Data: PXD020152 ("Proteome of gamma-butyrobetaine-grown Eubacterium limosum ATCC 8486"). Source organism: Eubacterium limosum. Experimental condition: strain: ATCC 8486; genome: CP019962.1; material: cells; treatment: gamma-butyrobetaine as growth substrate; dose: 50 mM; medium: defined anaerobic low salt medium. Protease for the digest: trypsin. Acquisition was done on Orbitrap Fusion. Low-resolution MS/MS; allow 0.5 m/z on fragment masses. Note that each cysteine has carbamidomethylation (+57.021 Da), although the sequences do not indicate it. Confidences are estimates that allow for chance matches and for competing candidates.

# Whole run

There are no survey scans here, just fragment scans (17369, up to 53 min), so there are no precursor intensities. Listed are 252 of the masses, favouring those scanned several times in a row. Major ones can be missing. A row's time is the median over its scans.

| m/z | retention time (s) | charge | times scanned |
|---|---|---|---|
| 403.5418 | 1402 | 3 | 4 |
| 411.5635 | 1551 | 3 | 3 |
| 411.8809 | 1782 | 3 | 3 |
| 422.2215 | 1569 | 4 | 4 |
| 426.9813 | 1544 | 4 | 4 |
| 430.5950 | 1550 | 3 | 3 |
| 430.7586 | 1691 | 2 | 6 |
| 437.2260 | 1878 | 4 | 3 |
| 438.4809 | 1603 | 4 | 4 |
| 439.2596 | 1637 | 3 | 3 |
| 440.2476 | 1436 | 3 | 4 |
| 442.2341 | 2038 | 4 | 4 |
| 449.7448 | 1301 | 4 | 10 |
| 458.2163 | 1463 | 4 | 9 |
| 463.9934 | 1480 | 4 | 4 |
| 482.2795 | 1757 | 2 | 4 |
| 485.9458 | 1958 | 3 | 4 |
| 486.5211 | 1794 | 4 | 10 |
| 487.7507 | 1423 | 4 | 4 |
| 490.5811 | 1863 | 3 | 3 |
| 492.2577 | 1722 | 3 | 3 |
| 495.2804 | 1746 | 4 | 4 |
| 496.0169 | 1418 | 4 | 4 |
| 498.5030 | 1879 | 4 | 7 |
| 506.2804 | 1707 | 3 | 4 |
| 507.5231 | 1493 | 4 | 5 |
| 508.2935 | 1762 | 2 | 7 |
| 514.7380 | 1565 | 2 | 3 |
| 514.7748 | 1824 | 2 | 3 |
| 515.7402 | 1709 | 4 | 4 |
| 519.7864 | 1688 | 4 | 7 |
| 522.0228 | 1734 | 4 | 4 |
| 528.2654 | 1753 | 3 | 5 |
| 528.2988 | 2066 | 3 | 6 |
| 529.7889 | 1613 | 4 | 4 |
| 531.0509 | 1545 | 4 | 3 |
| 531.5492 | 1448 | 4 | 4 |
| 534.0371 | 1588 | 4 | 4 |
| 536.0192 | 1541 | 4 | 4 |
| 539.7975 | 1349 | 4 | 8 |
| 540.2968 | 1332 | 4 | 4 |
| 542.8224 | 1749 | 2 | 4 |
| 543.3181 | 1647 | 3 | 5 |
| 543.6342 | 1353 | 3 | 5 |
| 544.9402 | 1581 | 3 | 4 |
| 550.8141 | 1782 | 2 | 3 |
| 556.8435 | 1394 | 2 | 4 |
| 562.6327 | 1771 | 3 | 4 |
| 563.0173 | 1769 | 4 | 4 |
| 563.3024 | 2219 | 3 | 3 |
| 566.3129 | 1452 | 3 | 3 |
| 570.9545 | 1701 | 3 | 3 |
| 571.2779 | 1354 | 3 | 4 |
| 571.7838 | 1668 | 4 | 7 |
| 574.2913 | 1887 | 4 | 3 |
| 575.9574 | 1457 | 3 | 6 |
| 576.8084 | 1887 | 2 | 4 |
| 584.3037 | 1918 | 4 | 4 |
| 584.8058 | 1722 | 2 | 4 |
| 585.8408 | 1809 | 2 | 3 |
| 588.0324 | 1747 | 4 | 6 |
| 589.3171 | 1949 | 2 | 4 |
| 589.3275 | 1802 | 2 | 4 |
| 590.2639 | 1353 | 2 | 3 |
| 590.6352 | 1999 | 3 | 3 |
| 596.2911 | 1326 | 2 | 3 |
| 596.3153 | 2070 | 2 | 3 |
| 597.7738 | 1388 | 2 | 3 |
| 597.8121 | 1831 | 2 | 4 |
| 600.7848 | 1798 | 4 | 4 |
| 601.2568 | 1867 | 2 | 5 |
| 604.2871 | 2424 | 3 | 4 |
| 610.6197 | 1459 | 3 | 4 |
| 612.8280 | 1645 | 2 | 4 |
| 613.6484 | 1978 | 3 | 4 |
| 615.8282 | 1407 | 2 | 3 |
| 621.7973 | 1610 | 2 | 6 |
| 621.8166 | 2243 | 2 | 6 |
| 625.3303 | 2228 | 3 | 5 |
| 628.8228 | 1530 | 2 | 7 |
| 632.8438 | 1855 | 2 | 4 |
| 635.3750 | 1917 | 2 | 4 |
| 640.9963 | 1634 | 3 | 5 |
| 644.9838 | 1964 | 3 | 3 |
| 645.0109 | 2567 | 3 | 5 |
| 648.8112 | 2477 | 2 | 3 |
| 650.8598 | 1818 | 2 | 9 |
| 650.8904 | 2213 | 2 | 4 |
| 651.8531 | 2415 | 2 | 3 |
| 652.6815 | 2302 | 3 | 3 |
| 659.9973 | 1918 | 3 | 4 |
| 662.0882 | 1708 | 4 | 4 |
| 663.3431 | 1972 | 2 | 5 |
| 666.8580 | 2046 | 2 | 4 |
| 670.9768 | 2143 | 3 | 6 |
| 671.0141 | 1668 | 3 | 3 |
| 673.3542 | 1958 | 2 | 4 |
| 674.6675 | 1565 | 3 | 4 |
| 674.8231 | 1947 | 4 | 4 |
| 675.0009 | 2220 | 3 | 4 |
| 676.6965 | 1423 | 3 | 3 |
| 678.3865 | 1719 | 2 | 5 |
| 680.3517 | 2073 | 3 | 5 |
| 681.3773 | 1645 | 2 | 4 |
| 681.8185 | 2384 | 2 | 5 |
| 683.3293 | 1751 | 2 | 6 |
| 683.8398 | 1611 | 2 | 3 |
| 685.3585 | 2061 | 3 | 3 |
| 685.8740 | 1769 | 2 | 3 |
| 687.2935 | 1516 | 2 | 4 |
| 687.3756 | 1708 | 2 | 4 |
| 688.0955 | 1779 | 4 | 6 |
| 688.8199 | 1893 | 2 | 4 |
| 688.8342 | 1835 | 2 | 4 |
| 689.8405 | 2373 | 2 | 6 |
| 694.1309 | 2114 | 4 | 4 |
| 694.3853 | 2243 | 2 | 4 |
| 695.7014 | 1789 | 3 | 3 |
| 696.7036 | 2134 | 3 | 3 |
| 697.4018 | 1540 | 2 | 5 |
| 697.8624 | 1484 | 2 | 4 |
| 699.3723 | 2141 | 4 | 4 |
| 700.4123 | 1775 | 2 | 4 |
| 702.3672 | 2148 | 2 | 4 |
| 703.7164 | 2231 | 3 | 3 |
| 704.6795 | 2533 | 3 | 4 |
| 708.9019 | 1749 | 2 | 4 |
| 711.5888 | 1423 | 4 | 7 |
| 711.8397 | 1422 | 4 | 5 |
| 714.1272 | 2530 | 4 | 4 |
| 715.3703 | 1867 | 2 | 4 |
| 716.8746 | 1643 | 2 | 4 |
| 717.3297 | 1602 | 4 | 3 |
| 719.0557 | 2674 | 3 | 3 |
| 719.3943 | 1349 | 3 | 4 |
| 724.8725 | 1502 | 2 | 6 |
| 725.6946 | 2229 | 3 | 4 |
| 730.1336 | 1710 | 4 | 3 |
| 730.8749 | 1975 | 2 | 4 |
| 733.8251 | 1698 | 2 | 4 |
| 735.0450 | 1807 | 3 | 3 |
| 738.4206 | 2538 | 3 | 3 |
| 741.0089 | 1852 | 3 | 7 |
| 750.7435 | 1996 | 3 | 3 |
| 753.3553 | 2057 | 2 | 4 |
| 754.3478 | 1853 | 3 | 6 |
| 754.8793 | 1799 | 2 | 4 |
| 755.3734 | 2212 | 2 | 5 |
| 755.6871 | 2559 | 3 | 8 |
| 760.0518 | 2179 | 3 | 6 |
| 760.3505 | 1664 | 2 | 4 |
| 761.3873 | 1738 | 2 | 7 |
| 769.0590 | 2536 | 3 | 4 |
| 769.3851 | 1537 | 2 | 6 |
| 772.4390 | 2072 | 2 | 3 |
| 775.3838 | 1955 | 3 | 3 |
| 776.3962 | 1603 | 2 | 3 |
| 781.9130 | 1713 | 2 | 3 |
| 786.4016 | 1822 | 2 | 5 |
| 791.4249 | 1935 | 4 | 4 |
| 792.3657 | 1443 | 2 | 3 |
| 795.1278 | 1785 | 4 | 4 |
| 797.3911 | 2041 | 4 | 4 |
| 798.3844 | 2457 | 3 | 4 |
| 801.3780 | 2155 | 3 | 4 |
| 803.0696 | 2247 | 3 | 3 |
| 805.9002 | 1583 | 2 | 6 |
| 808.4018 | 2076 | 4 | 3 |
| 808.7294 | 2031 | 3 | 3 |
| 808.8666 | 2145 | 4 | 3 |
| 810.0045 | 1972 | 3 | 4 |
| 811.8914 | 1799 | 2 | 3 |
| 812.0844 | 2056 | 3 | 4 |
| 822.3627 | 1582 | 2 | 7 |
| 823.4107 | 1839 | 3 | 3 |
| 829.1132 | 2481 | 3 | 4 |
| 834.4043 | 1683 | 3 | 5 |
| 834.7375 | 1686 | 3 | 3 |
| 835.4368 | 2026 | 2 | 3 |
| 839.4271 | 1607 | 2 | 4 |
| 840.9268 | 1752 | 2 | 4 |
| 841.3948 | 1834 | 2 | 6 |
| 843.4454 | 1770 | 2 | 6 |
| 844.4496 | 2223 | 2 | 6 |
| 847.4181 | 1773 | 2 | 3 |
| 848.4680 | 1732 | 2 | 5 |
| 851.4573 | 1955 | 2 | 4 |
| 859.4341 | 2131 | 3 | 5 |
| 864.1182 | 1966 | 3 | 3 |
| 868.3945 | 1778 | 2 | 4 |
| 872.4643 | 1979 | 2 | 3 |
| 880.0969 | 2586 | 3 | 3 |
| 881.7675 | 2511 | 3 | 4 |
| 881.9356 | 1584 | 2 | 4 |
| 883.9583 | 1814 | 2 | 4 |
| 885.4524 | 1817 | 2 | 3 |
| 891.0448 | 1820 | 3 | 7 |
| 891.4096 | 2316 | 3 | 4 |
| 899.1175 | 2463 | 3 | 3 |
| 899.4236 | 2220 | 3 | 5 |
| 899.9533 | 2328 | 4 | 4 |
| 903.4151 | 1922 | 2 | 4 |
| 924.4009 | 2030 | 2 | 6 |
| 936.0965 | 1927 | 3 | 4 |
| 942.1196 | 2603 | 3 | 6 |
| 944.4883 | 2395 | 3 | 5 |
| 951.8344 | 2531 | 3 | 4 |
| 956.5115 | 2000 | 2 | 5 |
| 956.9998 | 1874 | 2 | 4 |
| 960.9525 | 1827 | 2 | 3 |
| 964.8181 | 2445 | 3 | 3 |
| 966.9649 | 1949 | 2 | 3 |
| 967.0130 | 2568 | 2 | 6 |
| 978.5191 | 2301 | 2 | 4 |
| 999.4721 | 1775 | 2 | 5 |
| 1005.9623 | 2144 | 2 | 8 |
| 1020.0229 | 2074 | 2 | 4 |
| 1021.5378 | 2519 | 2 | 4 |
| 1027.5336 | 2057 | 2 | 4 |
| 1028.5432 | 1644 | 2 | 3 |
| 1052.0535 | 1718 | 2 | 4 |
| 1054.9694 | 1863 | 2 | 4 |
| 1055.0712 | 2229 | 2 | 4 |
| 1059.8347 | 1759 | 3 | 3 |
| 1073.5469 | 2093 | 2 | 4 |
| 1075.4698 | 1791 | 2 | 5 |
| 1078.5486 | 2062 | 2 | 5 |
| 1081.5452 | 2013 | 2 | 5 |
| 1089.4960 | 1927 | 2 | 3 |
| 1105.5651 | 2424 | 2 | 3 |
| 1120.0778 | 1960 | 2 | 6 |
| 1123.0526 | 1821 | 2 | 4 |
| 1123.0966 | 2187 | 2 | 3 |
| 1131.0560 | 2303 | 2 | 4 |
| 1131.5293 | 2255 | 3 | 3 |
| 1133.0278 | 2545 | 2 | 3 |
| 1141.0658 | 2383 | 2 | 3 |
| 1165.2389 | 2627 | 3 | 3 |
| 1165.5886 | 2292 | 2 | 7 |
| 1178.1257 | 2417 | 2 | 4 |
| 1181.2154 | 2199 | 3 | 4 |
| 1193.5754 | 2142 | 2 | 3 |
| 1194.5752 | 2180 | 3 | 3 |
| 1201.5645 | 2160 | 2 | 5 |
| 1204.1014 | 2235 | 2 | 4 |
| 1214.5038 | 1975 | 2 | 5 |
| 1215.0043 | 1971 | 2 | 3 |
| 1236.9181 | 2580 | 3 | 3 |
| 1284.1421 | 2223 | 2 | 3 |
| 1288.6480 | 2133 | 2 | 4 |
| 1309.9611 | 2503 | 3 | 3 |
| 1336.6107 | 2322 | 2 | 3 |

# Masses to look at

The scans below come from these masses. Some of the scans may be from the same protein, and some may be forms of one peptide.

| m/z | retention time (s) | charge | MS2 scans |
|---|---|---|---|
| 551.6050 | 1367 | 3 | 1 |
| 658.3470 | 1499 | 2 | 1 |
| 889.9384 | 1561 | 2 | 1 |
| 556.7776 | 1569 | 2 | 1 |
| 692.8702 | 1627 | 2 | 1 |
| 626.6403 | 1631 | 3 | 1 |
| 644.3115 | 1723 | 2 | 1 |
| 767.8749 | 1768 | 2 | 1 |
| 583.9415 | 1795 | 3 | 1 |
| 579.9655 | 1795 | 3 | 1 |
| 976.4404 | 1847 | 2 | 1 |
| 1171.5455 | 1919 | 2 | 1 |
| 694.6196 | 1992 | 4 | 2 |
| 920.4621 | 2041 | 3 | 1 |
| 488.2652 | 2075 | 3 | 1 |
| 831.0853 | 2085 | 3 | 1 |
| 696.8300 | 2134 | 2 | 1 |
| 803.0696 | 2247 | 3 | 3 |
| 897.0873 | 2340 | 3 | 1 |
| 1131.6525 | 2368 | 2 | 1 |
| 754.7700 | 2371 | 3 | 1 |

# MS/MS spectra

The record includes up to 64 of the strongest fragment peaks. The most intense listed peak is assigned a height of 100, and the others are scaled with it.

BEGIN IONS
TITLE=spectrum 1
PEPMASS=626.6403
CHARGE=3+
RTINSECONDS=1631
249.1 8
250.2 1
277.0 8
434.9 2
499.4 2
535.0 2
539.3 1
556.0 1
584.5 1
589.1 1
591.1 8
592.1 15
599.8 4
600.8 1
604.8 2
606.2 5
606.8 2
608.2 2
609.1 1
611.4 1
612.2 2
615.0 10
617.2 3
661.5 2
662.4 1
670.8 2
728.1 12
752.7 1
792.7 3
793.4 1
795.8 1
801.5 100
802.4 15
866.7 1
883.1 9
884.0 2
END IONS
Likeliest peptide: LYFNETLEGHNADVQK - near certain
Fragment ions:
  801.5 y14++
  728.1 y13++
  883.1 y15++
  249.1 a2
  277.0 b2
  606.2 y11++
  670.8 y12++
  499.4 y9++

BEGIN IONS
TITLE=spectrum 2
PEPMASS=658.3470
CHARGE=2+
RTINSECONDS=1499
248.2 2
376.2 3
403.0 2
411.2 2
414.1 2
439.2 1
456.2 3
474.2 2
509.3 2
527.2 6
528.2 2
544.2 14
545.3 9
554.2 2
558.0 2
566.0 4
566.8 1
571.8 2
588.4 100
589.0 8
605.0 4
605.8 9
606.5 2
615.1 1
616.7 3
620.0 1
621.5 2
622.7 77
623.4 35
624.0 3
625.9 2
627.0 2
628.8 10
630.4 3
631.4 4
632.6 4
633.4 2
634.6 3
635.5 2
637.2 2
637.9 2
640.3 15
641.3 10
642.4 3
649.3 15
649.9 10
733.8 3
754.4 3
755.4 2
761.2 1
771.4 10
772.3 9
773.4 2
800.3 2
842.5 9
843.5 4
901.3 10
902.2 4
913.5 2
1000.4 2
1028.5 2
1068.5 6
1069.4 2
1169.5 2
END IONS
Likeliest peptide: SSIDAAINPAQTK - near certain
Fragment ions:
  649.3 p-H2O++
  640.3 b7-H2O or y6-H2O
  544.2 y5
  771.4 y7
  605.8 y12-H2O++
  545.3 b6
  842.5 y8
  1068.5 b11
  843.5 y8 isotope
  456.2 b5-H2O
  376.2 y3
  630.4 a7
  1069.4 b11 isotope
  913.5 y9
  403.0 b4
  1169.5 b12

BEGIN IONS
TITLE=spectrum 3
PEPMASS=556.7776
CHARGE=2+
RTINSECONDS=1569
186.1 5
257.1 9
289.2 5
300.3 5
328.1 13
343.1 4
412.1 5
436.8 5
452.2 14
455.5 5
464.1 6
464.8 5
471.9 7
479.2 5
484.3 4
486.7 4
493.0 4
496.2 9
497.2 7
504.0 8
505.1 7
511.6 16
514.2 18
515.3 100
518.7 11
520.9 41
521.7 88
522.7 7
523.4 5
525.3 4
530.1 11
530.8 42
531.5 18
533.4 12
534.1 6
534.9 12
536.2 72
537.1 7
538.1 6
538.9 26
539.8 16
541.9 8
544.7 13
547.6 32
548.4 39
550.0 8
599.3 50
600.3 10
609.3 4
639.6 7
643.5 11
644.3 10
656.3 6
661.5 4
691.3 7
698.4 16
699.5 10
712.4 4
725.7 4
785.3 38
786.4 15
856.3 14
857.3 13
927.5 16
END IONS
Likeliest peptide: ANAASVFYNR - near certain
Fragment ions:
  521.7 y9++
  599.3 y4
  785.3 y6
  547.6 p-H2O++
  514.2 b6
  698.4 y5
  927.5 y8
  786.4 y6 isotope
  856.3 y7
  452.2 y3
  328.1 b4
  600.3 y4 isotope
  496.2 b6-H2O
  257.1 b3
  186.1 b2
  289.2 y2

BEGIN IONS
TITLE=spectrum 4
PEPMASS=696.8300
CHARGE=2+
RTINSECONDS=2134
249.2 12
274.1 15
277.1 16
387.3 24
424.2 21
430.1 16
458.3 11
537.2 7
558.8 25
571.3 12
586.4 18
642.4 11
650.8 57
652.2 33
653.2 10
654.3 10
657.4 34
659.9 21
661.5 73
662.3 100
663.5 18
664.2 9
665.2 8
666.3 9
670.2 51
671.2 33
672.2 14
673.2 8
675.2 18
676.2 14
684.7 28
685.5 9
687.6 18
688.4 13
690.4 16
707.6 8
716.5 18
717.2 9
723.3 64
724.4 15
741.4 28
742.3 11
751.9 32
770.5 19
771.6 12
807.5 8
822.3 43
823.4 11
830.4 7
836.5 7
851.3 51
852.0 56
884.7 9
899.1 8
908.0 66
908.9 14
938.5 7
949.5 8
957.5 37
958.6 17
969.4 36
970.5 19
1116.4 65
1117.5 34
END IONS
Likeliest peptide: YLFFVADMDSGK - near certain
Fragment ions:
  1116.4 y10
  723.3 y7
  670.2 b5
  822.3 y8
  969.4 y9
  1117.5 y10 isotope
  652.2 y6
  741.4 b6
  558.8 y10++
  424.2 b3
  970.5 y9 isotope
  277.1 b2
  274.1 y3-NH3
  724.4 y7 isotope
  571.3 b4
  249.2 a2
  642.4 a5
  823.4 y8 isotope
  742.3 b6 isotope
  653.2 y6 isotope
  537.2 y5

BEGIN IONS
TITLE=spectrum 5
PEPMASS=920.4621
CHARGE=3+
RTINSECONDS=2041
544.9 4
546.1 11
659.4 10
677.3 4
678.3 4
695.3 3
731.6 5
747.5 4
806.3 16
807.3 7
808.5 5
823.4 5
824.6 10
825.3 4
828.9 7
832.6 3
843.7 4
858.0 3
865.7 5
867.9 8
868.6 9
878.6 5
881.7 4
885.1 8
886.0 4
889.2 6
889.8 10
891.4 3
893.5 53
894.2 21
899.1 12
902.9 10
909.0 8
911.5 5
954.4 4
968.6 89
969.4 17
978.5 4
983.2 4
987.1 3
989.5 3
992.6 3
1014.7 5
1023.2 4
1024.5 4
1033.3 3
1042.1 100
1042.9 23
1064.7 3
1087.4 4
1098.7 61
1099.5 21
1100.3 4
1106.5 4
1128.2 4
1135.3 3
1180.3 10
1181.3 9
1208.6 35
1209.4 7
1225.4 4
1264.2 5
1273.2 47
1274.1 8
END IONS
Likeliest peptide: TLEGYLFPDTYEIEPGSTASDVVKK - very likely
Fragment ions:
  1042.1 y19++
  968.6 y18++
  1098.7 y20++
  893.5 a8
  1273.2 y23++
  1208.6 y22++
  806.3 y22+++ or b7-H2O
  824.6 b7
  1180.3 y21++
  659.4 b6-H2O
  677.3 b6

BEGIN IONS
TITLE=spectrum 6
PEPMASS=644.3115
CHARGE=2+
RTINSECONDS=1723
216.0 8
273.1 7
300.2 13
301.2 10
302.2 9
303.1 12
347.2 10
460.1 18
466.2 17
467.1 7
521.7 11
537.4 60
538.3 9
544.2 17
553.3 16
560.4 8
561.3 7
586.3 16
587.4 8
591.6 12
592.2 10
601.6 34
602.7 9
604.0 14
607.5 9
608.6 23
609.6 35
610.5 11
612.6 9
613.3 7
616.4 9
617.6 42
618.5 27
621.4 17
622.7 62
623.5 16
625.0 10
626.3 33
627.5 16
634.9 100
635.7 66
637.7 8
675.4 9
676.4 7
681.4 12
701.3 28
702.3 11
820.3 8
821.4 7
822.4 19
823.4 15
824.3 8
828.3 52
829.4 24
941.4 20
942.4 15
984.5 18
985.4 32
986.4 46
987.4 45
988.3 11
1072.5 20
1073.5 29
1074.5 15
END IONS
Likeliest peptide: NTMIFQSYAGR - near certain
Fragment ions:
  634.9 p-H2O++
  828.3 y7
  985.4 b8
  829.4 y7 isotope
  941.4 y8
  1072.5 y9
  822.4 b7
  460.1 b4
  466.2 y4
  553.3 y5
  942.4 y8 isotope
  303.1 y3
  681.4 y6
  347.2 b3
  216.0 b2
  467.1 y4 isotope

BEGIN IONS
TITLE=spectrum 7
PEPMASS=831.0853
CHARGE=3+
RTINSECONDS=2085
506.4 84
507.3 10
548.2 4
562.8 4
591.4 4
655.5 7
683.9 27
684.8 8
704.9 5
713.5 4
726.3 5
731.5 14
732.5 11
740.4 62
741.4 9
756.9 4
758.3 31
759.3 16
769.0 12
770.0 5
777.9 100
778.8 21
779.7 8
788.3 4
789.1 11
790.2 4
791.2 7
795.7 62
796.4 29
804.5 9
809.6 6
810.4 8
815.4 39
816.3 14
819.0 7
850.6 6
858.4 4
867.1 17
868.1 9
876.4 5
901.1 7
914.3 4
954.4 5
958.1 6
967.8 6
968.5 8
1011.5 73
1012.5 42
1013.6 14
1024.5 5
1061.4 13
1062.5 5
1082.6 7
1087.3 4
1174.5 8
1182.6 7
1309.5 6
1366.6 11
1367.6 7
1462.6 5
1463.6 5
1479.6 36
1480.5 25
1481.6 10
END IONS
Likeliest peptide: IDSPYNTYQNLGLPVGPICSPGK with an M+1 precursor - near certain
Fragment ions:
  506.4 y10++
  1011.5 y10
  740.4 b13++
  1012.5 y10 isotope
  815.4 y8
  1479.6 b13
  758.3 y7
  683.9 b12++
  1480.5 b13 isotope
  867.1 b16++
  759.3 y7 isotope
  816.3 y8 isotope
  731.5 b13-H2O++
  769.0 y15++
  1366.6 b12
  789.1 b14++
  655.5 b11++
  791.2 b7
  1082.6 b9
  1367.6 b12 isotope
  901.1 y17++
  850.6 y16++
  958.1 y18++
  1309.5 b11
  1462.6 b13-NH3
  954.4 b8
  1463.6 b13-NH3 isotope
  704.9 y14++
  562.8 y11++
  591.4 y12++
  914.3 y9
  548.2 y5

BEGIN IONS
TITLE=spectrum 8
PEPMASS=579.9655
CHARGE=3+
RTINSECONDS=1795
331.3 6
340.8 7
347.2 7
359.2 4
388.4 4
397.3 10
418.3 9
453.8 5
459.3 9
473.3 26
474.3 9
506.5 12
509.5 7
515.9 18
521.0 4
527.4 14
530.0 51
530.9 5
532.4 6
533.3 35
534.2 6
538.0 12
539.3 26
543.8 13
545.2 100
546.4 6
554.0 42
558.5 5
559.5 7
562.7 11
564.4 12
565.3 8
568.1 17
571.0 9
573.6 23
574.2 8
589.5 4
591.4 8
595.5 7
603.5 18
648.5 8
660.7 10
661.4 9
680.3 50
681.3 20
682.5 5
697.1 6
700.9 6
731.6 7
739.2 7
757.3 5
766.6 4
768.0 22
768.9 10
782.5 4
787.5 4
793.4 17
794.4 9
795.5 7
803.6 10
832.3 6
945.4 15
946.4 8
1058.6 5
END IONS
Likeliest peptide: YPDKAEGAILFDAATR - near certain
Fragment ions:
  530.0 b10++
  680.3 y6
  533.3 y5
  473.3 b9++
  681.3 y6 isotope
  603.5 b11++
  793.4 y7
  945.4 b9
  660.7 b12++
  397.3 y7++
  418.3 y4
  794.4 y7 isotope
  946.4 b9 isotope
  347.2 y3
  832.3 b8
  534.2 y5 isotope
  453.8 y8++
  1058.6 b10
  782.5 b15++

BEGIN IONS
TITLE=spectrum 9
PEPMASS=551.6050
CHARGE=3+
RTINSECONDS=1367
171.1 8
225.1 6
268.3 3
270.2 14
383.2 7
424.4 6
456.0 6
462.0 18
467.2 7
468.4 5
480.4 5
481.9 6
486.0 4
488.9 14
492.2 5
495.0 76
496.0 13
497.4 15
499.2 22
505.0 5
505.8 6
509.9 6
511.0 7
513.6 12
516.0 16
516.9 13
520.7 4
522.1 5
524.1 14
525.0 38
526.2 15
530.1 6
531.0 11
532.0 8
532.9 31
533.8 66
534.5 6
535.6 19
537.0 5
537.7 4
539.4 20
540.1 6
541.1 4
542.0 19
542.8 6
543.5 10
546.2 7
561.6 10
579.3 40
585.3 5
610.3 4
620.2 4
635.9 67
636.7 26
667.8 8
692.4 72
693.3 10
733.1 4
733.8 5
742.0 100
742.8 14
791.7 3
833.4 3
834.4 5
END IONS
Likeliest peptide: AVVIISHGMCEHSGR - near certain
Fragment ions:
  742.0 y13++
  495.0 y13+++
  692.4 y12++
  635.9 y11++
  579.3 y10++
  535.6 y9++
  462.0 y12+++
  270.2 b3
  171.1 b2
  667.8 b12++
  383.2 b4
  467.2 y8++
  585.3 y5

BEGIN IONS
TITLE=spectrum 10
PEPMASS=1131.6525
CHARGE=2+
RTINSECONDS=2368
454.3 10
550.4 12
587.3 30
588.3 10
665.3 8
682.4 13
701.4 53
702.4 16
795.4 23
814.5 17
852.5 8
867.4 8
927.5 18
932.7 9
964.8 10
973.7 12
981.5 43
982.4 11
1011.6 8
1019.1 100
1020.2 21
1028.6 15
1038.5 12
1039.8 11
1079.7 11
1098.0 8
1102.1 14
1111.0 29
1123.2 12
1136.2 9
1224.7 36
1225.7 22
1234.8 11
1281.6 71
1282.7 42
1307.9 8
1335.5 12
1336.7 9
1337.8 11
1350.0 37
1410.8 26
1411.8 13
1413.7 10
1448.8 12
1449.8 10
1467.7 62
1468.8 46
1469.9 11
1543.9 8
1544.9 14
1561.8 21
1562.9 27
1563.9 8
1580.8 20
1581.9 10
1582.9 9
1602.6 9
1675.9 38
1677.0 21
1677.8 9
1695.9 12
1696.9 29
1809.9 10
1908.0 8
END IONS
Likeliest peptide: QLIVIDIGEGPVTLINPEITK - near certain
Fragment ions:
  1281.6 y12
  1467.7 y14
  701.4 y6
  1468.8 y14 isotope
  981.5 b9
  1282.7 y12 isotope
  1675.9 b16
  1224.7 y11
  587.3 y5
  1562.9 y15-H2O
  1410.8 y13
  795.4 b7
  1225.7 y11 isotope
  1561.8 b15
  1677.0 b16 isotope
  1580.8 y15
  927.5 y8
  814.5 y7
  702.4 y6 isotope
  1028.6 y9
  1544.9 b15-NH3
  682.4 b6
  1411.8 y13 isotope
  1038.5 b10
  1448.8 b14
  1695.9 y16
  550.4 b5-NH3
  1234.8 b12
  982.4 b9 isotope
  1581.9 y15 isotope
  588.3 y5 isotope
  454.3 b4
  1908.0 y18
  1543.9 b15-H2O
  852.5 b8
  665.3 b6-NH3
  1011.6 y9-NH3

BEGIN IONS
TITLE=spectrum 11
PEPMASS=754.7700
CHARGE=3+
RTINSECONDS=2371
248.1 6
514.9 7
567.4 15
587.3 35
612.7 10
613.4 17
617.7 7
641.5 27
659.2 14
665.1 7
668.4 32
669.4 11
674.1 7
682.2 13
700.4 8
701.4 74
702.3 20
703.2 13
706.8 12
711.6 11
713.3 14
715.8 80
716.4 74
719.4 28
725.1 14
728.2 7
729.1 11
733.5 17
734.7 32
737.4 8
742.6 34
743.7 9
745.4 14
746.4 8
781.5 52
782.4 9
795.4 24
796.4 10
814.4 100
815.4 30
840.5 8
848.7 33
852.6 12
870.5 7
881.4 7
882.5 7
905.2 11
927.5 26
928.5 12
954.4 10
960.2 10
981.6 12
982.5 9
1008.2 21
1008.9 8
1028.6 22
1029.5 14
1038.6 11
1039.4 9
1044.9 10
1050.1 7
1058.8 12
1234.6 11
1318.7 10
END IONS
The same neutral mass as scan 10, at another charge and at about the same time. Shared peaks include that scan's b9, b10, b12, y5, y6, y7, y8 and y9.
Likeliest peptide: QLIVIDIGEGPVTLINPEITK - near certain
Fragment ions:
  814.4 y7
  715.8 b14-H2O++
  701.4 y6
  781.5 b15++
  587.3 y5
  848.7 y16++
  734.7 y14++
  668.4 b13++
  815.4 y7 isotope
  641.5 y12++
  927.5 y8
  795.4 b7
  1028.6 y9
  1008.2 b19++
  702.3 y6 isotope
  567.4 b5
  725.1 b14++
  1029.5 y9 isotope
  682.2 b6
  1058.8 b20++ or y20-H2O++
  928.5 y8 isotope
  852.6 b8
  981.6 b9
  1038.6 b10
  1234.6 b12
  905.2 y17++
  612.7 y11++
  796.4 b7 isotope
  1318.7 b13-NH3
  954.4 y18++
  1039.4 b10 isotope
  617.7 b12++
  514.9 y9++
  248.1 y2

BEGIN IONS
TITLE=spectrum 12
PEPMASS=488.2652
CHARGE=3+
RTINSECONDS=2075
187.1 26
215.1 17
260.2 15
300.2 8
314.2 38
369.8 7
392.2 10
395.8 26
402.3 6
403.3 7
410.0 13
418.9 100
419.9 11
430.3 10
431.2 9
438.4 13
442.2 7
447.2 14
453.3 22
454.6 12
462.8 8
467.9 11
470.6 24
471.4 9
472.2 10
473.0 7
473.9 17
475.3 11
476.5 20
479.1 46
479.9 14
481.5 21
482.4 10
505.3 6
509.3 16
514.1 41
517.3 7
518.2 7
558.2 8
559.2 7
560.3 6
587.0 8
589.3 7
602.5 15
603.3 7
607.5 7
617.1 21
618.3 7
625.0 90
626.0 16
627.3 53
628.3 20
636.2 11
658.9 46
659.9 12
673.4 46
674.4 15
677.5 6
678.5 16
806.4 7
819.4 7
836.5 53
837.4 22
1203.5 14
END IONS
Likeliest peptide: DVGEILYDQGLIK - near certain
Fragment ions:
  418.9 y7++
  625.0 y11++
  627.3 b6
  836.5 y7
  658.9 b12++
  673.4 y6
  514.1 b5
  314.2 b6++
  187.1 a2 or y3++
  395.8 b7++
  453.3 b8++
  837.4 y7 isotope
  628.3 b6 isotope
  215.1 b2
  260.2 y2
  602.5 b11++
  1203.5 b11
  475.3 y8++
  430.3 y4
  517.3 b9++
  819.4 y7-NH3

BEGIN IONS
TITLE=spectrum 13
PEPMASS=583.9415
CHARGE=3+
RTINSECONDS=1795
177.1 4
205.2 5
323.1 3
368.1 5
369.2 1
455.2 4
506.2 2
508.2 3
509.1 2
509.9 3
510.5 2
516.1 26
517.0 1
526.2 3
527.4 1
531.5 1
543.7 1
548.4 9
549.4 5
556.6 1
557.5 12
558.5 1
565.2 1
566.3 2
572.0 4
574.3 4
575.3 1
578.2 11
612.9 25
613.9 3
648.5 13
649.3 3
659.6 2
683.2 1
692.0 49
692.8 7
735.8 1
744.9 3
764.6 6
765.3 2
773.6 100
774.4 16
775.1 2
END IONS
Likeliest peptide: GFYSAPDEITEDLHR - very likely
Fragment ions:
  773.6 y13++
  692.0 y12++
  516.1 y13+++
  612.9 y10++
  648.5 y11++
  578.2 p-H2O+++
  368.1 b3
  205.2 b2
  177.1 a2
  455.2 b4
  508.2 b5-H2O
  526.2 b5
  369.2 b3 isotope

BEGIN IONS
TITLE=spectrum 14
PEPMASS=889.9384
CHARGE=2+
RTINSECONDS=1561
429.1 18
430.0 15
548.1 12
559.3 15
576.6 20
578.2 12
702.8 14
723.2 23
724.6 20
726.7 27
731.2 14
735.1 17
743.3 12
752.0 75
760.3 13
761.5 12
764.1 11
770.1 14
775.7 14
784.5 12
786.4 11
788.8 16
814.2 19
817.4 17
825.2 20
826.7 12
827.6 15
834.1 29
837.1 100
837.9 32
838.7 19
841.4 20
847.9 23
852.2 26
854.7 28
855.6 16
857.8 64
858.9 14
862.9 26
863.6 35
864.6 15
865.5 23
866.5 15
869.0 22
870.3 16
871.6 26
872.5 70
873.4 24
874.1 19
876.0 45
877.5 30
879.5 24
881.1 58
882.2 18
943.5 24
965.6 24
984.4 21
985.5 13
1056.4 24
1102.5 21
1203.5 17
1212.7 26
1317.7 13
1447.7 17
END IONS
Likeliest peptide: IYGNTQHEIFNESVK - near certain
Fragment ions:
  752.0 y13++
  881.1 p-H2O++
  965.6 y8
  1056.4 b9
  943.5 b8
  723.2 y6
  1102.5 y9
  814.2 b7
  1203.5 b10
  559.3 y5-NH3
  1317.7 b11

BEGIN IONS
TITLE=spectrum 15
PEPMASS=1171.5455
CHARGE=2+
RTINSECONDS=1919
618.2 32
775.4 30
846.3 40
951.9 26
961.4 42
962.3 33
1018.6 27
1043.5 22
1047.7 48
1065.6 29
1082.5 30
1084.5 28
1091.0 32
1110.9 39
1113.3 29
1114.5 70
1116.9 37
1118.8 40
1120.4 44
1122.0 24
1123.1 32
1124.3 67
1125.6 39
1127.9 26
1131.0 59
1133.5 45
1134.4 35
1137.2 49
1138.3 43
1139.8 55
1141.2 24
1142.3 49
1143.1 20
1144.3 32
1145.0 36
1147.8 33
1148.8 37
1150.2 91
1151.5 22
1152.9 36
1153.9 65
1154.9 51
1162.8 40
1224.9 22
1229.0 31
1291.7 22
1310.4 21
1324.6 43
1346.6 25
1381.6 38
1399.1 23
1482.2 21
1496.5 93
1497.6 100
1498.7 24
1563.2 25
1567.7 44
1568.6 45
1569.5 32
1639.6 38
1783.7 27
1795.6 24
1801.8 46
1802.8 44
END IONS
Likeliest peptide: AADIAVYAAN[+0.9840]GYTVDEVADAGER - very likely
Fragment ions:
  1497.6 y14 isotope
  1496.5 y14
  1801.8 y17
  1568.6 y15 isotope
  1567.7 y15
  1802.8 y17 isotope
  1324.6 y12
  961.4 y9 or b10
  1162.8 p-H2O++
  846.3 y8 or b9
  1381.6 y13
  618.2 y6
  775.4 b8
  1783.7 y17-H2O
  1018.6 b11
  1795.6 b18

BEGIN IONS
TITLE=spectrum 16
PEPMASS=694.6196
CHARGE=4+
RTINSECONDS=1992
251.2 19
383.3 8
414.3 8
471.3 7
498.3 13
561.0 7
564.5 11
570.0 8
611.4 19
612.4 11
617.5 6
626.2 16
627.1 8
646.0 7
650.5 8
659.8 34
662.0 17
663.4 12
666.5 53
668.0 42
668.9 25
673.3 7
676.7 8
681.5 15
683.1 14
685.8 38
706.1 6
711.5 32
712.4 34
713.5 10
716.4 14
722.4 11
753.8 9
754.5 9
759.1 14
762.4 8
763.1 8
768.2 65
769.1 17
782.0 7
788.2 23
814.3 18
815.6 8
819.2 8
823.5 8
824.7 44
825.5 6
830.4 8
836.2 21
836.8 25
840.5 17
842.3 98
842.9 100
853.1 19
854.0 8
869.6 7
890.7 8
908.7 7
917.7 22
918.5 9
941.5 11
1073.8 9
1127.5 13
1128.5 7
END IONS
Likeliest peptide: IHYSQGVDHTILGLIGETQTIDVHK with an M+1 precursor - very likely
Fragment ions:
  842.3 y23+++
  768.2 b14++
  824.7 b15++
  712.4 y6
  711.5 b13++
  788.2 y22+++
  917.7 b17++
  251.2 b2
  853.1 b16++
  611.4 y5
  840.5 y7
  759.1 b14-H2O++ or y21+++
  683.1 b12++
  498.3 y4
  1127.5 y10
  941.5 y8
  722.4 b20+++
  564.5 y10++
  713.5 y6 isotope
  1073.8 y20++ or b20-H2O++
  819.2 y15++
  570.0 b10++
  823.5 y7-NH3
  815.6 b15-H2O++
  383.3 y3
  414.3 b3
  762.4 y14++
  1128.5 y10 isotope
  908.7 b17-H2O++
  869.6 y16++
  646.0 b18+++
  706.1 y13++

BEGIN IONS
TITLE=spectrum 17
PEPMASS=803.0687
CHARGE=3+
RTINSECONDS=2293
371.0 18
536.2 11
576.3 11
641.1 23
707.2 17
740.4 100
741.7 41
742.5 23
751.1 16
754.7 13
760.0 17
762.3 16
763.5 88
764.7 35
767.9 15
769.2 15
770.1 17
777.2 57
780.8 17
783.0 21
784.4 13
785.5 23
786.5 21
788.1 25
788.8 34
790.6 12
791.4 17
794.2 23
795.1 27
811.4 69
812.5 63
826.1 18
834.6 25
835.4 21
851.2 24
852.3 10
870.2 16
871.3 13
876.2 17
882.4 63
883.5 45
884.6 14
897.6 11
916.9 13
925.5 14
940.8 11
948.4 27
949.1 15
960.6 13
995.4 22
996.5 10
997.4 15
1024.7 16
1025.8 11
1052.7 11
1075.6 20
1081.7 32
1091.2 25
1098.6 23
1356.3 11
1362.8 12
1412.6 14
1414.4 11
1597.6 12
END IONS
Likeliest peptide: DMLDTMYAEEGVGLAAPQVGVLK - very likely
Fragment ions:
  740.4 y7
  763.5 b14++
  811.4 y8
  882.4 y9
  883.5 y9 isotope
  834.6 b16++
  851.2 y17++
  995.4 y10
  707.2 b6
  1024.7 y20++
  870.2 b7
  769.2 y16++
  1412.6 b13
  916.9 y18++
  576.3 y12++ or b5
  1052.7 y11

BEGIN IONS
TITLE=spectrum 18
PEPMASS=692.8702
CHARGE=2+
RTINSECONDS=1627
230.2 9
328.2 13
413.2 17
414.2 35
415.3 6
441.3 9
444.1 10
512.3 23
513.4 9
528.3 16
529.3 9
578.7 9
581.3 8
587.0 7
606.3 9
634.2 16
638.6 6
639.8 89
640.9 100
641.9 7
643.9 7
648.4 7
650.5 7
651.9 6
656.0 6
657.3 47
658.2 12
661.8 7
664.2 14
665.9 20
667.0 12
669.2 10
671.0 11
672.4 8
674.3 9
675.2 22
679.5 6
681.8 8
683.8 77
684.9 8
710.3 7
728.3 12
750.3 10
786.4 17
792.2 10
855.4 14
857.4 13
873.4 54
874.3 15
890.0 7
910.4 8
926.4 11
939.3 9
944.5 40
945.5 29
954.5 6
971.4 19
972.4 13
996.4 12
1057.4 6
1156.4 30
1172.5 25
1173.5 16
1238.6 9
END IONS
Likeliest peptide: IVDIASEENPGLK - near certain
Fragment ions:
  683.8 p-H2O++
  873.4 y8
  657.3 y6
  944.5 y9
  414.2 y4
  945.5 y9 isotope
  1172.5 y11
  512.3 b5
  971.4 b9
  413.2 a4
  786.4 y7
  528.3 y5
  1173.5 y11 isotope
  874.3 y8 isotope
  855.4 y8-H2O
  857.4 b8
  972.4 b9 isotope
  328.2 b3
  658.2 y6 isotope
  728.3 b7
  926.4 y9-H2O
  441.3 b4
  1238.6 b12
  513.4 b5 isotope
  581.3 b6-H2O
  710.3 b7-H2O
  587.0 y11++
  1057.4 y10
  954.5 b9-NH3
  415.3 y4 isotope

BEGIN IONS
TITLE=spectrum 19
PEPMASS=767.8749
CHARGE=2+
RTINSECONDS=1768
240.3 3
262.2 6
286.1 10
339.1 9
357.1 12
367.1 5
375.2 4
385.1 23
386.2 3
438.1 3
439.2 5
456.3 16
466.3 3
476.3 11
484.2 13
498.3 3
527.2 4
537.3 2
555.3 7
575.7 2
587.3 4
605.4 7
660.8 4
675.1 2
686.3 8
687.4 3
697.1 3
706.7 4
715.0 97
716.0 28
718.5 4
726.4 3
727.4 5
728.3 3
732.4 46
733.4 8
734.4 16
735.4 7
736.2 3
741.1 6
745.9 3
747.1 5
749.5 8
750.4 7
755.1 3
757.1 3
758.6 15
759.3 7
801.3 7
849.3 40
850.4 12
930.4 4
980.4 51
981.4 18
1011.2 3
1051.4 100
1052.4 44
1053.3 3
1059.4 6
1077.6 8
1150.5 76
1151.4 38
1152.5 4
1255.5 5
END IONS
Likeliest peptide: no confident match

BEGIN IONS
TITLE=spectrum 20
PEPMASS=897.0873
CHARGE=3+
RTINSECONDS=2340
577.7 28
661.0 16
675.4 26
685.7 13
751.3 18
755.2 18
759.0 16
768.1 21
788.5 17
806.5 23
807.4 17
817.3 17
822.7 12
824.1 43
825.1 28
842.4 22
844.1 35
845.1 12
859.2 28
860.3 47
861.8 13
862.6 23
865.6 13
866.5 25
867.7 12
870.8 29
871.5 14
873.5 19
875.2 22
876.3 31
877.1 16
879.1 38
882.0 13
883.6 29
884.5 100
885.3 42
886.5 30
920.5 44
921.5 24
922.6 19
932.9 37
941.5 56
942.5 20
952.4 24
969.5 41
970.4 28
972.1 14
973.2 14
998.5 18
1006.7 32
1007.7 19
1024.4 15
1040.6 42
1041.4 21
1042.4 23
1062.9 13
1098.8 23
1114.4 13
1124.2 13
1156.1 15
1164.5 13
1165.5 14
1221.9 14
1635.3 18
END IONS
Likeliest peptide: unknown

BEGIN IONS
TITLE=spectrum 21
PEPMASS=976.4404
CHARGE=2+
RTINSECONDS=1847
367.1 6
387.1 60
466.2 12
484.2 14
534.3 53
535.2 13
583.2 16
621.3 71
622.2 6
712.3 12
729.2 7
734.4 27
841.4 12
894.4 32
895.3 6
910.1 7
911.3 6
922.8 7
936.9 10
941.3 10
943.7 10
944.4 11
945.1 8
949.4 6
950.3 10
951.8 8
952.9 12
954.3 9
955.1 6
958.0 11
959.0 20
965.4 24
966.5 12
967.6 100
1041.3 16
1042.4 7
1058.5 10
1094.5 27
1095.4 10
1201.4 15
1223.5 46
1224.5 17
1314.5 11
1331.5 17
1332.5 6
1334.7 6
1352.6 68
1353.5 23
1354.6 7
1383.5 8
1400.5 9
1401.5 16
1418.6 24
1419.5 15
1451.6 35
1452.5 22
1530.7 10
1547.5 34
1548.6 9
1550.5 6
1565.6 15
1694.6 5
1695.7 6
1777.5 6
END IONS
Likeliest peptide: QEGSVVEEEACLSFPDR - near certain
Fragment ions:
  967.6 p-H2O++
  621.3 y5
  1352.6 y11
  387.1 y3
  534.3 y4
  1223.5 y10
  1451.6 y12
  894.4 y7
  734.4 y6
  1094.5 y9
  1418.6 b13
  965.4 y8
  1353.5 y11 isotope
  1452.5 y12 isotope
  1224.5 y10 isotope
  1331.5 b12
  583.2 b6-NH3
  1401.5 b13-NH3
  1201.4 b11-NH3
  1565.6 b14
  1419.5 b13 isotope
  484.2 b5-NH3
  535.2 y4 isotope
  966.5 y8 isotope
  841.4 b8-NH3
  712.3 b7-NH3
  1314.5 b12-NH3
  1058.5 b10
  1095.4 y9 isotope
  1400.5 b13-H2O
  729.2 b7
  1332.5 b12 isotope
  622.2 y5 isotope
  895.3 y7 isotope

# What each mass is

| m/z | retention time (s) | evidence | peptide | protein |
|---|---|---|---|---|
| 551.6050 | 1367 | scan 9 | AVVIISHGMCEHSGR | Lysophospholipase (A0ABT5UQI2) |
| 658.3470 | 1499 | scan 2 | SSIDAAINPAQTK | mltG |
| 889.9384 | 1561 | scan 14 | IYGNTQHEIFNESVK | Lysophospholipase (A0ABT5UQI2) |
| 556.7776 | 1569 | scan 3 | ANAASVFYNR | mltG |
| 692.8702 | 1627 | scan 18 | IVDIASEENPGLK | Lysophospholipase (A0ABT5UQI2) |
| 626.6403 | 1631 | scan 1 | LYFNETLEGHNADVQK | mltG |
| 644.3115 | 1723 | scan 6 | NTMIFQSYAGR | mltG |
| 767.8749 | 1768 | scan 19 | unassigned | - |
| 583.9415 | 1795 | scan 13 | GFYSAPDEITEDLHR | Lysophospholipase (A0ABT5UQI2) |
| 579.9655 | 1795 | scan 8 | YPDKAEGAILFDAATR | Lysophospholipase (A0ABT5UQI2) |
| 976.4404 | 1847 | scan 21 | QEGSVVEEEACLSFPDR | def |
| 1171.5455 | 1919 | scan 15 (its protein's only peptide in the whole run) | AADIAVYAAN[+0.9840]GYTVDEVADAGER | Zinc D-Ala-D-Ala carboxypeptidase (A0AAC9W0R8) (rests on one peptide) |
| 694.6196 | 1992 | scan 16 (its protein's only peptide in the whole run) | IHYSQGVDHTILGLIGETQTIDVHK with an M+1 precursor | aroF (rests on one peptide) |
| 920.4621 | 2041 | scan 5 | TLEGYLFPDTYEIEPGSTASDVVKK | mltG |
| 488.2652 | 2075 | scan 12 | DVGEILYDQGLIK | mltG |
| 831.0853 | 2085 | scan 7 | IDSPYNTYQNLGLPVGPICSPGK with an M+1 precursor | mltG |
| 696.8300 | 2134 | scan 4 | YLFFVADMDSGK | mltG |
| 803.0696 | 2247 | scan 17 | DMLDTMYAEEGVGLAAPQVGVLK | def |
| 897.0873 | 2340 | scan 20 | unassigned | - |
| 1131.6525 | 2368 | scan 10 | QLIVIDIGEGPVTLINPEITK | def |
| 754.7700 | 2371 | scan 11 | QLIVIDIGEGPVTLINPEITK | def |

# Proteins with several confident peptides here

- Scans 1, 2, 3, 4, 5, 6, 7 and 12: 8 peptides of Endolytic murein transglycosylase (mltG, A0AAC9W284). These scans cover residues 201-224, 317-341, 386-395 and 426-489 of its 493 residues.
- Scans 8, 9, 13, 14 and 18: 5 peptides of Lysophospholipase (PTZ04_13230, A0ABT5UQI2). These scans cover residues 30-44, 75-102, 122-137 and 241-255 of its 270 residues.
- Scans 10, 11, 17 and 21: 3 peptides of Peptide deformylase (def, A0AAC9QU51). These scans cover residues 34-94 of its 146 residues.